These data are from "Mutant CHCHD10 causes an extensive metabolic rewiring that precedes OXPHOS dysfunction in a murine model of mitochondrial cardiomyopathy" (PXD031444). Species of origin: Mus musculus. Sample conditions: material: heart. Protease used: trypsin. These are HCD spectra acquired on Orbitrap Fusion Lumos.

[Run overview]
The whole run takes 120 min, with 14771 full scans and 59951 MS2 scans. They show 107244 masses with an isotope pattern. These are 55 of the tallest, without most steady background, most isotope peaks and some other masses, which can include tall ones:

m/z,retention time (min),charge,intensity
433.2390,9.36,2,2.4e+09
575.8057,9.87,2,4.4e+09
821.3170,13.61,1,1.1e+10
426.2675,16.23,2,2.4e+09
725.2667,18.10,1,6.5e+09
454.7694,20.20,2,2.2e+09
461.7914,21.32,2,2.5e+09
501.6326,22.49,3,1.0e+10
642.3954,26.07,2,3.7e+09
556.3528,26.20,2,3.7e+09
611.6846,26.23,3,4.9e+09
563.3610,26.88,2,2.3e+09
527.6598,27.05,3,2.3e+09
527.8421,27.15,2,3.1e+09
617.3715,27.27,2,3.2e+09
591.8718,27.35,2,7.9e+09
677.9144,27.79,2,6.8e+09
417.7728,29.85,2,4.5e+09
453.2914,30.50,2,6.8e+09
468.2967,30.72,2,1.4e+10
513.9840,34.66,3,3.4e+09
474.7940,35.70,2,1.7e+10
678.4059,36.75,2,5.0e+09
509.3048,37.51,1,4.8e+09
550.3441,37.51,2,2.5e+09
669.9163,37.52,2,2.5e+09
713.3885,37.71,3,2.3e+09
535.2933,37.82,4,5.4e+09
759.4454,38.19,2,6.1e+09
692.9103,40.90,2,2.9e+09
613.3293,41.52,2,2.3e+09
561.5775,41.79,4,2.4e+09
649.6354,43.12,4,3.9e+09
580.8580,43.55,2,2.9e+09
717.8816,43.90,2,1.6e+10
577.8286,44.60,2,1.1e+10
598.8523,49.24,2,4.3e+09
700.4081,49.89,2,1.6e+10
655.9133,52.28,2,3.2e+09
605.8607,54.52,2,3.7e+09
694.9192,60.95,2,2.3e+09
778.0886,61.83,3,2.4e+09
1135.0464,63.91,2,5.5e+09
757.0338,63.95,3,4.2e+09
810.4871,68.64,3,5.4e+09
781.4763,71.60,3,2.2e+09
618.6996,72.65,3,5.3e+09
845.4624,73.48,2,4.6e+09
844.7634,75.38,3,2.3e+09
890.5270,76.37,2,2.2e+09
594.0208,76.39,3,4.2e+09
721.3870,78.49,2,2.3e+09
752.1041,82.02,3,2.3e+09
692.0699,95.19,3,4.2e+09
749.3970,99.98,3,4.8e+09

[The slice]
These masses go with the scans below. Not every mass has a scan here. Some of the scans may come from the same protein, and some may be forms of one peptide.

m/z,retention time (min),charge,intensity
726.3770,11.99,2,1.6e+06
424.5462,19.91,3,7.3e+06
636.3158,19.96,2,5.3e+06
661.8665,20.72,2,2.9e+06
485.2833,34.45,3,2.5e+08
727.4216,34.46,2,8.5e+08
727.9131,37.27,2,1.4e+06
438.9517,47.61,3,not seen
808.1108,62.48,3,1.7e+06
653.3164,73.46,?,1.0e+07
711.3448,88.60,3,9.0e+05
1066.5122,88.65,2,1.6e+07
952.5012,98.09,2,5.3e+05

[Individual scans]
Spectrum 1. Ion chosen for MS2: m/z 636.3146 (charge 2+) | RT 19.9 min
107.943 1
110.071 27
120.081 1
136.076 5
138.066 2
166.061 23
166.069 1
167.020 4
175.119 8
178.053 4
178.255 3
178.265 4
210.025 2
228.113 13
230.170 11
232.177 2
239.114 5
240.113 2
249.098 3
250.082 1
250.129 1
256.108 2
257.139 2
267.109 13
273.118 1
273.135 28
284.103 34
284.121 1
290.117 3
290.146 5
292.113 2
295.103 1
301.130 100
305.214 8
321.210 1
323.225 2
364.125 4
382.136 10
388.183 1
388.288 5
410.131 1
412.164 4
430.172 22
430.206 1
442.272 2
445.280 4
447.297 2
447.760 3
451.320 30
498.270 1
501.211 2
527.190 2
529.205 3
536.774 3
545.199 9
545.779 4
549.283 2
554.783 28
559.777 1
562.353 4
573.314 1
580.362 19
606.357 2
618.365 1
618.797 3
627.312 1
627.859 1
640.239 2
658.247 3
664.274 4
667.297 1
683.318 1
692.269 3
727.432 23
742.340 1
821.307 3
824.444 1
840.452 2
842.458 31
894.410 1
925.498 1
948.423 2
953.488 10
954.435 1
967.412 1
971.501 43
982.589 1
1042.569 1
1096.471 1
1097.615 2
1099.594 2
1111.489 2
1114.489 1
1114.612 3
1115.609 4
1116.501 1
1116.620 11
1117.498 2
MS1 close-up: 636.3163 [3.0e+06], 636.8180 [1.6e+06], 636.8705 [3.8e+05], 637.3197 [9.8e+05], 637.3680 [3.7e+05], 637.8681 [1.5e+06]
Best candidate: YHEDFEK[TMTpro] - confident
Protein: Nebulette (Nebl, B7ZCI2)
Interpreted peaks:
| m/z | ion |
|---|---|
| 301.130 | b2 |
| 971.501 | y5 |
| 842.458 | y4 |
| 451.320 | y1 |
| 554.783 | y6²⁺ |
| 273.135 | a2 |
| 110.071 | immonium H |
| 727.432 | y3 |
| 430.172 | b3 |
| 580.362 | y2 |
| 267.109 | internal HE |
| 382.136 | internal HED |
| 953.488 | y5-H2O |
| 545.199 | b4 |
| 305.214 | cleaved tag |
| 136.076 | immonium Y |
| 239.114 | internal HE-CO |
| 412.164 | b3-H2O |
| 664.274 | a5 |
| 562.353 | y2-H2O |
| 364.125 | internal HED-H2O |
| 545.779 | y6-H2O²⁺ |
| 821.307 | b6 |
| 249.098 | internal HE-H2O |
| 692.269 | b5 |
| 529.205 | internal HEDF |
| 527.190 | b4-H2O |
| 627.312 | parent-H2O²⁺ |
| 824.444 | y4-H2O |
| 120.081 | immonium F |

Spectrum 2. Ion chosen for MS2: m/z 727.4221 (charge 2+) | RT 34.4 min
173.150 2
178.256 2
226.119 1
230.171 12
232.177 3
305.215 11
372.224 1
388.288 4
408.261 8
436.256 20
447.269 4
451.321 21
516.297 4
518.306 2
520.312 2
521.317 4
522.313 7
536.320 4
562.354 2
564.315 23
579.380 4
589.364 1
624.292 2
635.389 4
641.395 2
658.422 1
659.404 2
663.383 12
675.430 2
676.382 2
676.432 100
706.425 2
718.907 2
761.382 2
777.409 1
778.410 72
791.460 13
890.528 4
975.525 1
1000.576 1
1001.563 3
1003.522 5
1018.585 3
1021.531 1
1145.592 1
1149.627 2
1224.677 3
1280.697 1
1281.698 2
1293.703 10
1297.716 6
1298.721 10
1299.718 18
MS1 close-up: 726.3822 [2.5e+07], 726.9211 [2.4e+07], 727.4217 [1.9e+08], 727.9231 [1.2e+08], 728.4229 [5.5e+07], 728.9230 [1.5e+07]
Best candidate: [TMTpro]-MQVDPQK[TMTpro] - confident
Protein: Solute carrier family 25 member 3 (Slc25a3, Q8VEM8)
Interpreted peaks:
| m/z | ion |
|---|---|
| 676.432 | y3 |
| 778.410 | b4 |
| 564.315 | b2 |
| 451.321 | y1 |
| 436.256 | b1 |
| 791.460 | y4 |
| 663.383 | b3 |
| 305.215 | cleaved tag |
| 408.261 | a1 |
| 1003.522 | b6 |
| 579.380 | y2 |
| 635.389 | a3 |
| 536.320 | a2 |
| 890.528 | y5 |
| 1018.585 | y6 |
| 1001.563 | y6-NH3 |
| 761.382 | b4-NH3 |
| 718.907 | parent-NH3²⁺ |
| 659.404 | y3-NH3 |
| 562.354 | y2-NH3 |
| 658.422 | y3-H2O |
| 1000.576 | y6-H2O |
| 226.119 | internal PQ |
| 975.525 | a6 |

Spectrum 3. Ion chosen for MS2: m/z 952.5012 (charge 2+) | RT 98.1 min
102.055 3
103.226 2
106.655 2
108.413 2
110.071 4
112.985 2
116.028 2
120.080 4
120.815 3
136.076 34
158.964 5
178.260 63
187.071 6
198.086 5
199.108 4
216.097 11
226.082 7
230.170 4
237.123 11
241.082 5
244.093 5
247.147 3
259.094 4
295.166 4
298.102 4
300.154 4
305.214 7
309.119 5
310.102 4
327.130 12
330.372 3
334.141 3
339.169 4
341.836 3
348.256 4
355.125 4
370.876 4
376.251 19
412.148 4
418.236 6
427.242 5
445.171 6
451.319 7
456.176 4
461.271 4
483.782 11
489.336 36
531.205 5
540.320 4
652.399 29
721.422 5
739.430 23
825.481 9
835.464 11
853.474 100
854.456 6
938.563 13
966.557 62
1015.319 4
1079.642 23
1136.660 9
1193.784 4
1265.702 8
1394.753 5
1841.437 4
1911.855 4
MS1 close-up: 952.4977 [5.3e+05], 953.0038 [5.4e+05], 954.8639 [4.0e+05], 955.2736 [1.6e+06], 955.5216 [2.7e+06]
Best candidate: [TMTpro]-ALYSNILGEENTYL - confident
Protein: Solute carrier family 25 member 3 (Slc25a3, Q8VEM8)
Interpreted peaks:
| m/z | ion |
|---|---|
| 853.474 | b5 |
| 966.557 | b6 |
| 489.336 | b2 |
| 136.076 | immonium Y |
| 652.399 | b3 |
| 739.430 | b4 |
| 1079.642 | b7 |
| 376.251 | b1 |
| 938.563 | a6 |
| 216.097 | internal NT |
| 835.464 | b5-H2O |
| 1136.660 | b8 |
| 825.481 | a5 |
| 1265.702 | b9 |
| 226.082 | internal EN-H2O |
| 305.214 | cleaved tag |
| 187.071 | internal GE |
| 198.086 | internal NT-H2O |
| 241.082 | internal EE-H2O |
| 721.422 | b4-H2O |
| 244.093 | internal EN |
| 1394.753 | b10 |
| 348.256 | a1 |
| 259.094 | internal EE |
| 300.154 | internal LGE |
| 295.166 | y2 |
| 102.055 | immonium E |

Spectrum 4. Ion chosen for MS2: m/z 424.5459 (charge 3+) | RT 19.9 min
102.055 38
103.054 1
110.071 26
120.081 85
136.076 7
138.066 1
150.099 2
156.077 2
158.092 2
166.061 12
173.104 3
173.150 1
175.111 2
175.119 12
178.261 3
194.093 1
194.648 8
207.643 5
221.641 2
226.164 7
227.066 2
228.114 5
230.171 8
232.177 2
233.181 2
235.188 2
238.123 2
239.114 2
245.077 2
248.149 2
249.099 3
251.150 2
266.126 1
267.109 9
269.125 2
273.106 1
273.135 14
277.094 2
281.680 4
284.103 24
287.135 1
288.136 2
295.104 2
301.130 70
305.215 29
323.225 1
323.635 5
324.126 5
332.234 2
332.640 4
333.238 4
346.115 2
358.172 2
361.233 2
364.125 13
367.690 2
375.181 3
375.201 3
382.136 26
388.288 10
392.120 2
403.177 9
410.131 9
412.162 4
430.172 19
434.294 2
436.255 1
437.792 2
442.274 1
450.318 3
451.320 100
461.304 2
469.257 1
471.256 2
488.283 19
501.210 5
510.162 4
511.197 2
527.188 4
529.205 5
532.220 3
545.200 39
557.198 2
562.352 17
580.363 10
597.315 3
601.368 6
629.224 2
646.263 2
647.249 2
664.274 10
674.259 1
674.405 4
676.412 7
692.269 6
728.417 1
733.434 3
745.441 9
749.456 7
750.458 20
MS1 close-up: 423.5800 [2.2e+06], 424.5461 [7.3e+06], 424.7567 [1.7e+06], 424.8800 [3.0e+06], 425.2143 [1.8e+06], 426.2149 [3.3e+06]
Same neutral mass as scan 1, at another charge and at about the same time. Recurring here: that scan's b2, b3, b4, b5, y1 and y2.
Best candidate: YHEDFEK[TMTpro] - probable
Protein: Nebulette (Nebl, B7ZCI2)
Interpreted peaks:
| m/z | ion |
|---|---|
| 451.320 | y1 |
| 120.081 | immonium F |
| 301.130 | b2 |
| 545.200 | b4 |
| 102.055 | immonium E |
| 305.215 | cleaved tag |
| 110.071 | immonium H |
| 382.136 | internal HED |
| 430.172 | b3 |
| 562.352 | y2-H2O |
| 273.135 | a2 |
| 364.125 | internal HED-H2O |
| 580.363 | y2 |
| 664.274 | a5 |
| 267.109 | internal HE |
| 136.076 | immonium Y |
| 226.164 | y1²⁺ |
| 692.269 | b5 |
| 529.205 | internal HEDF |
| 527.188 | b4-H2O |
| 412.162 | b3-H2O |
| 281.680 | y2-H2O²⁺ |
| 249.099 | internal HE-H2O |
| 239.114 | internal HE-CO |
| 227.066 | internal ED-H2O |
| 245.077 | internal ED |
| 434.294 | y1-NH3 |
| 674.259 | b5-H2O |
| 273.106 | b4²⁺ |

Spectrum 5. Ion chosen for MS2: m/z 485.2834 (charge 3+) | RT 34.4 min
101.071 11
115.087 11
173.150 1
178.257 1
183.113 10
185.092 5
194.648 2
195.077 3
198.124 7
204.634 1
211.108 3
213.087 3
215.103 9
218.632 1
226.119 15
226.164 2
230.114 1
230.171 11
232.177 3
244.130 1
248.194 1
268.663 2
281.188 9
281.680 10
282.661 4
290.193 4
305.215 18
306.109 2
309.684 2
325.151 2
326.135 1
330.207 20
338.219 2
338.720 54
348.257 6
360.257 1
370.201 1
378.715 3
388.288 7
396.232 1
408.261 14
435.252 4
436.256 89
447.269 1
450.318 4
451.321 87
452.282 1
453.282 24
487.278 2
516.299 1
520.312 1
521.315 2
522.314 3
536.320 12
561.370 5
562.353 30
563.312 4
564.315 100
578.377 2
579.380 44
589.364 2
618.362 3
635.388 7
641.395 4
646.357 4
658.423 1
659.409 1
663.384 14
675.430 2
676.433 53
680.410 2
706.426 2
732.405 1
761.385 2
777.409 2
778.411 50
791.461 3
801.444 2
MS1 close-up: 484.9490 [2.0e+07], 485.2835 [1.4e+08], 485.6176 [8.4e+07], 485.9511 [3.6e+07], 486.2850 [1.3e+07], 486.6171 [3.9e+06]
Same neutral mass as scan 2, in a different charge state and at about the same time. Recurring here: that scan's b1, b2, b3, b4, y1, y2, y3 and y4.
Best candidate: [TMTpro]-MQVDPQK[TMTpro] - confident
Protein: Solute carrier family 25 member 3 (Slc25a3, Q8VEM8)
Interpreted peaks:
| m/z | ion |
|---|---|
| 564.315 | b2 |
| 436.256 | b1 |
| 451.321 | y1 |
| 338.720 | y3²⁺ |
| 676.433 | y3 |
| 778.411 | b4 |
| 579.380 | y2 |
| 562.353 | y2-NH3 |
| 330.207 | y3-NH3²⁺ |
| 305.215 | cleaved tag |
| 226.119 | internal PQ |
| 408.261 | a1 |
| 663.384 | b3 |
| 536.320 | a2 |
| 101.071 | immonium Q |
| 281.680 | y2-NH3²⁺ |
| 215.103 | internal VD |
| 198.124 | internal PQ-CO |
| 635.388 | a3 |
| 561.370 | y2-H2O |
| 185.092 | internal DP-CO |
| 646.357 | b3-NH3 |
| 290.193 | y2²⁺ |
| 791.461 | y4 |
| 213.087 | internal DP |
| 761.385 | b4-NH3 |
| 226.164 | y1²⁺ |
| 658.423 | y3-H2O |
| 659.409 | y3-NH3 |
| 396.232 | y4²⁺ |

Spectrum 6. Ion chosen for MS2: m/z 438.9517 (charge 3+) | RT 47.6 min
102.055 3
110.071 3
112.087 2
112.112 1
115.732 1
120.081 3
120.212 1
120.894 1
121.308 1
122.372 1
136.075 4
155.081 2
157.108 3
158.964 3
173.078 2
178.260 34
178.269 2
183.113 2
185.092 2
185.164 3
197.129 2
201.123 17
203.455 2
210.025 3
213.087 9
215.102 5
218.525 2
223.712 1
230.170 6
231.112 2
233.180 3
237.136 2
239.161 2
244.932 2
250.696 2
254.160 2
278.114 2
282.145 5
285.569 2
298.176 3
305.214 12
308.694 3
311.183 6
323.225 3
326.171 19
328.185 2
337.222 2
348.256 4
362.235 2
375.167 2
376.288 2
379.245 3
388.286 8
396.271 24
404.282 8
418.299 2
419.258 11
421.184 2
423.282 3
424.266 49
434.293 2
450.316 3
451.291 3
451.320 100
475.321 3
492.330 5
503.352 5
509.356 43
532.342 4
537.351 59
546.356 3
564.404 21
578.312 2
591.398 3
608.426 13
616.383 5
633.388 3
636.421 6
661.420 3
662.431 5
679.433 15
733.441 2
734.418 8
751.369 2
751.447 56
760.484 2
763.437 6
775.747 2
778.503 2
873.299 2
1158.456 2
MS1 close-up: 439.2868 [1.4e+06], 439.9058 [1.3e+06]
Best candidate: RPGIIVDLK[TMTpro] - confident
Protein: Nebulette (Nebl, B7ZCI2)
Interpreted peaks:
| m/z | ion |
|---|---|
| 451.320 | y1 |
| 537.351 | b5 |
| 751.447 | b7 |
| 424.266 | b4 |
| 509.356 | a5 |
| 396.271 | a4 |
| 564.404 | y2 |
| 679.433 | y3 |
| 608.426 | a6 |
| 305.214 | cleaved tag |
| 734.418 | b7-NH3 |
| 636.421 | b6 |
| 311.183 | b3 |
| 215.102 | internal VD |
| 661.420 | y3-H2O |
| 155.081 | internal PG |
| 237.136 | b2-NH3 |
| 733.441 | b7-H2O |
| 760.484 | y4-H2O |
| 778.503 | y4 |
| 328.185 | internal IVD |
| 254.160 | b2 |
| 434.293 | y1-NH3 |
| 112.087 | immonium R-NH3 |

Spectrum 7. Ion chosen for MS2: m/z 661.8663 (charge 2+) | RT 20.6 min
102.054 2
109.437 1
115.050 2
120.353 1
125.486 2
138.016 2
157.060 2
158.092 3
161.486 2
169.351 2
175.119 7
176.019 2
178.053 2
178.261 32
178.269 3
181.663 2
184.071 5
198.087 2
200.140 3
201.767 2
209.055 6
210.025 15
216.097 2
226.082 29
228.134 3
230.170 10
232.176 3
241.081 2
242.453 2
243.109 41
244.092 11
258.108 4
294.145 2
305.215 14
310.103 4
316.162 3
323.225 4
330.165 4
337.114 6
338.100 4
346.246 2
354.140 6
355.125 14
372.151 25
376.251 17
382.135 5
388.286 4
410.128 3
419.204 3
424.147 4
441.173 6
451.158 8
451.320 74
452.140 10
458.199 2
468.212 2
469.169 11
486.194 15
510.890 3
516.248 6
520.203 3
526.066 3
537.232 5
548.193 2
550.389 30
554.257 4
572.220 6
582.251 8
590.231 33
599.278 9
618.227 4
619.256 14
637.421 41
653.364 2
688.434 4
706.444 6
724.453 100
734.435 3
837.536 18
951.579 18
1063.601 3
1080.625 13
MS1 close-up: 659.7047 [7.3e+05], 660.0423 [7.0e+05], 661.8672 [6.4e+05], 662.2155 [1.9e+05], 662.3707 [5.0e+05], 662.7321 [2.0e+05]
Best candidate: NQENISSVK[TMTpro] - confident
Protein: Nebulette (Nebl, B7ZCI2)
Interpreted peaks:
| m/z | ion |
|---|---|
| 724.453 | y4 |
| 451.320 | y1 |
| 243.109 | b2 |
| 637.421 | y3 |
| 550.389 | y2 |
| 226.082 | b2-NH3 |
| 372.151 | b3 |
| 951.579 | y6 |
| 837.536 | y5 |
| 486.194 | b4 |
| 305.215 | cleaved tag |
| 355.125 | b3-NH3 |
| 1080.625 | y7 |
| 244.092 | internal EN |
| 469.169 | b4-NH3 |
| 599.278 | b5 |
| 582.251 | b5-NH3 |
| 706.444 | y4-H2O |
| 354.140 | b3-H2O |
| 258.108 | internal QE |
| 1063.601 | y7-NH3 |
| 200.140 | internal NI-CO |
| 228.134 | internal NI |
| 216.097 | internal EN-CO |
| 458.199 | a4 |
| 102.054 | immonium E |

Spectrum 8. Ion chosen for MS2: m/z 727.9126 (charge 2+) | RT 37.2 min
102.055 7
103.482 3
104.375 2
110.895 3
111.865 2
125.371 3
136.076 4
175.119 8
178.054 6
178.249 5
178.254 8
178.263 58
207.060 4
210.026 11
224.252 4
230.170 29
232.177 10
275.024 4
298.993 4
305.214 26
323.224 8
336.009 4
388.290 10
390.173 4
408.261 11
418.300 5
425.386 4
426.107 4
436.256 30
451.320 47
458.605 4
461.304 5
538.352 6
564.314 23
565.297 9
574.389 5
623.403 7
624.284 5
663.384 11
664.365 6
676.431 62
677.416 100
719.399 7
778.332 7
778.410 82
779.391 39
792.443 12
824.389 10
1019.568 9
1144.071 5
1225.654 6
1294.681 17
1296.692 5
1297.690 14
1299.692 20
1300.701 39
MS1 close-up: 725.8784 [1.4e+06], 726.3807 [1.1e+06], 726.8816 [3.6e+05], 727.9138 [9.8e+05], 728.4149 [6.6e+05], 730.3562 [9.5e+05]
Against scan 2, the neutral mass is about 0.98 Da heavier. Shared peaks include scan 2's b1, b2, b3, b4 and y1. Shifted by that mass: that scan's y3 to 677.416, y4 to 792.443, y6 to 1019.568.
Best candidate: [TMTpro]-MQVDPQ[Deamidated]K[TMTpro] - probable
Protein: Solute carrier family 25 member 3 (Slc25a3, Q8VEM8)
Interpreted peaks:
| m/z | ion |
|---|---|
| 677.416 | y3 |
| 778.410 | b4 |
| 451.320 | y1 |
| 436.256 | b1 |
| 305.214 | cleaved tag |
| 564.314 | b2 |
| 792.443 | y4 |
| 663.384 | b3 |
| 408.261 | a1 |
| 1019.568 | y6 |
| 719.399 | parent-NH3²⁺ |

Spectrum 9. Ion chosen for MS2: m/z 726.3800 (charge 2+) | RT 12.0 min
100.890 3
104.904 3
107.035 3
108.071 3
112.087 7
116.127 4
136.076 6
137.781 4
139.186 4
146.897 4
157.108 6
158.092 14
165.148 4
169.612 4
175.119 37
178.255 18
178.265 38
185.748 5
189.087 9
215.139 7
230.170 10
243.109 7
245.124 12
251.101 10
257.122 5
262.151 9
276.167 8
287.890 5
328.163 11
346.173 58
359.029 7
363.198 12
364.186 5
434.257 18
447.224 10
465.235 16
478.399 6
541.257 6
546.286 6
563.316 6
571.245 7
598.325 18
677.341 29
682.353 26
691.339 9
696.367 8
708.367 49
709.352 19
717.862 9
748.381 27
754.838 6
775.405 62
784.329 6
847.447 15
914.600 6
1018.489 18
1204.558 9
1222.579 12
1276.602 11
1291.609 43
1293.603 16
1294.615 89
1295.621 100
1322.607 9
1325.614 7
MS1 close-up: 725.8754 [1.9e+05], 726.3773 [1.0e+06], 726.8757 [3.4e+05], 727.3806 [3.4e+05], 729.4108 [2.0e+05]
Best candidate: [TMTpro]-EQDAVNQSTR - probable
Protein: Eukaryotic elongation factor 2 kinase (Eef2k, O08796)
Interpreted peaks:
| m/z | ion |
|---|---|
| 775.405 | y7 |
| 346.173 | y3-NH3 |
| 175.119 | y1 |
| 677.341 | b3 |
| 748.381 | b4 |
| 434.257 | b1 |
| 1018.489 | y9 |
| 847.447 | b5 |
| 158.092 | y1-NH3 |
| 363.198 | y3 |
| 717.862 | parent-NH3²⁺ |
| 276.167 | y2 |
| 112.087 | immonium R-NH3 |
| 157.108 | y1-H2O |

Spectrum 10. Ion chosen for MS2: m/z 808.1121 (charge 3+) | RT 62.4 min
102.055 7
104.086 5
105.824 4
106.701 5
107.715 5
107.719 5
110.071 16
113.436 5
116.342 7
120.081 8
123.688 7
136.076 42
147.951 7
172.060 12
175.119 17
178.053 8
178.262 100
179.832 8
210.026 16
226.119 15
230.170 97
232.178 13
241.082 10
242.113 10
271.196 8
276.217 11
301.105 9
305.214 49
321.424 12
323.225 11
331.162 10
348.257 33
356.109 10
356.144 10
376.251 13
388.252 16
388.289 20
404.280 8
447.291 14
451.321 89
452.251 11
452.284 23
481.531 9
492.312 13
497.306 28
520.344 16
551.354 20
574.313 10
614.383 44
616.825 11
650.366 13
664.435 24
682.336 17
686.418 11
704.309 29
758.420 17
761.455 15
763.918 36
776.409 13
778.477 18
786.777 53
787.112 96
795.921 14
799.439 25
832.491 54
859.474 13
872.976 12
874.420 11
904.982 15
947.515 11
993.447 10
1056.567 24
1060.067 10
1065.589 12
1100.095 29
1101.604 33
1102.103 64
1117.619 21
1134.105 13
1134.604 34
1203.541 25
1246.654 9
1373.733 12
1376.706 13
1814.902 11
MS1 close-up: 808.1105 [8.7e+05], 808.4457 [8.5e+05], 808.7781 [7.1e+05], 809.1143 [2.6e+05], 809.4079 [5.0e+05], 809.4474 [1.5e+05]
Best candidate: [TMTpro]-M[Oxidation]YK[TMTpro]EEGLN[Deamidated]AFYK[TMTpro] - confident
Protein: Solute carrier family 25 member 3 (Slc25a3, Q8VEM8)
Interpreted peaks:
| m/z | ion |
|---|---|
| 787.112 | parent-CH4SO³⁺ M+1 |
| 451.321 | y1 |
| 832.491 | y4 |
| 786.777 | parent-CH4SO³⁺ |
| 305.214 | cleaved tag |
| 614.383 | y2 |
| 136.076 | immonium Y |
| 1117.619 | y7 |
| 761.455 | y3 |
| 904.982 | b10²⁺ |
| 795.921 | b8²⁺ |
| 947.515 | y5 |
| 452.251 | b1 |
| 1246.654 | y8 |
| 120.081 | immonium F |
| 102.055 | immonium E |

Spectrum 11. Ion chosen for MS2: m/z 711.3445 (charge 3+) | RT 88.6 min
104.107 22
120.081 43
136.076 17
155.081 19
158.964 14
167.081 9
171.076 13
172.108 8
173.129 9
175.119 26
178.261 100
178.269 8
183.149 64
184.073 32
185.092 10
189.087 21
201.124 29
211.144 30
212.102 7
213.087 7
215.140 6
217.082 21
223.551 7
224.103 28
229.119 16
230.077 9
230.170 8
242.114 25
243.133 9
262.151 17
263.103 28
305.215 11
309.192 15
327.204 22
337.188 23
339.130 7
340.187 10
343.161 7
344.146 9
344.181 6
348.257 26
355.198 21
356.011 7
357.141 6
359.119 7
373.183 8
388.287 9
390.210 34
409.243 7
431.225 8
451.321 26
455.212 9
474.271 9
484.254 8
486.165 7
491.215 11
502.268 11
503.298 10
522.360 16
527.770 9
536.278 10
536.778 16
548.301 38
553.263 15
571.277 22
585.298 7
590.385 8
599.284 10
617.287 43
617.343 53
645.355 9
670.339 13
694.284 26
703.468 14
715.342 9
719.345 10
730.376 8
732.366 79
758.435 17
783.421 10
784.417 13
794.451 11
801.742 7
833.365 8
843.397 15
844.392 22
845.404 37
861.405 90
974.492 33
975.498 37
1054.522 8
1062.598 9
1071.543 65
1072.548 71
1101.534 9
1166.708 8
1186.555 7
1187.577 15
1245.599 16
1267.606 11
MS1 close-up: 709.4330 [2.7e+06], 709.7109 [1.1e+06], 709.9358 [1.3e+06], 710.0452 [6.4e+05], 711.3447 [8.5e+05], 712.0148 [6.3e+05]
Best candidate: TDPGSIFDIDPLEDNIQSR - confident
Protein: Nebulette (Nebl, B7ZCI2)
Interpreted peaks:
| m/z | ion |
|---|---|
| 861.405 | y7 |
| 732.366 | y6 |
| 1072.548 | y9 M+1 |
| 1071.543 | y9 |
| 617.343 | y5 |
| 120.081 | immonium F |
| 975.498 | y8 M+1 |
| 390.210 | y3 |
| 974.492 | y8 |
| 224.103 | internal PGS-H2O |
| 175.119 | y1 |
| 242.114 | internal PGS |
| 844.392 | y7-NH3 |
| 571.277 | b6 |
| 355.198 | internal PGSI |
| 189.087 | a2 |
| 217.082 | b2 |
| 262.151 | y2 |
| 553.263 | b6-H2O |
| 843.397 | y7-H2O |
| 491.215 | internal FDID |
| 502.268 | internal PGSIF |
| 503.298 | y4 |
| 536.278 | y9²⁺ |
| 340.187 | internal PLE |
| 527.770 | y9-NH3²⁺ |
| 715.342 | y6-NH3 |
| 455.212 | internal DPLE |
| 344.146 | internal DID |
| 833.365 | b8 |
| 373.183 | y3-NH3 |
| 1054.522 | y9-NH3 |
| 343.161 | internal DNI |
| 1186.555 | y10 |
| 359.119 | internal EDN |
| 357.141 | internal DPGS |

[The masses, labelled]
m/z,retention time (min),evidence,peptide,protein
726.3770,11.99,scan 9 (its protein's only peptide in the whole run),[TMTpro]-EQDAVNQSTR,Eef2k (rests on one peptide)
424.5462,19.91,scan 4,YHEDFEK[TMTpro],Nebl
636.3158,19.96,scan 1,YHEDFEK[TMTpro],Nebl
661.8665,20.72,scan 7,NQENISSVK[TMTpro],Nebl
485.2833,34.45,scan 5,[TMTpro]-MQVDPQK[TMTpro],Slc25a3
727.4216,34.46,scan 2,[TMTpro]-MQVDPQK[TMTpro],Slc25a3
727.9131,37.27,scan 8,[TMTpro]-MQVDPQ[Deamidated]K[TMTpro],Slc25a3
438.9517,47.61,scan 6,RPGIIVDLK[TMTpro],Nebl
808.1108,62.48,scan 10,[TMTpro]-M[Oxidation]YK[TMTpro]EEGLN[Deamidated]AFYK[TMTpro],Slc25a3
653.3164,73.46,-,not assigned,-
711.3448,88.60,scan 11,TDPGSIFDIDPLEDNIQSR,Nebl
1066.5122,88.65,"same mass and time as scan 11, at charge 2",TDPGSIFDIDPLEDNIQSR,Nebl
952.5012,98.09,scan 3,[TMTpro]-ALYSNILGEENTYL,Slc25a3

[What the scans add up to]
- Scans 1, 4, 6, 7 and 11: 4 peptides of Nebulette (Nebl, B7ZCI2). These scans cover residues 741-749, 785-791, 834-842 and 846-864 of its 1014 residues.
- Scans 2, 3, 5, 8 and 10: 3 peptides of Solute carrier family 25 member 3 (Slc25a3, Q8VEM8). These scans cover residues 88-94, 141-154 and 202-213 of its 357 residues.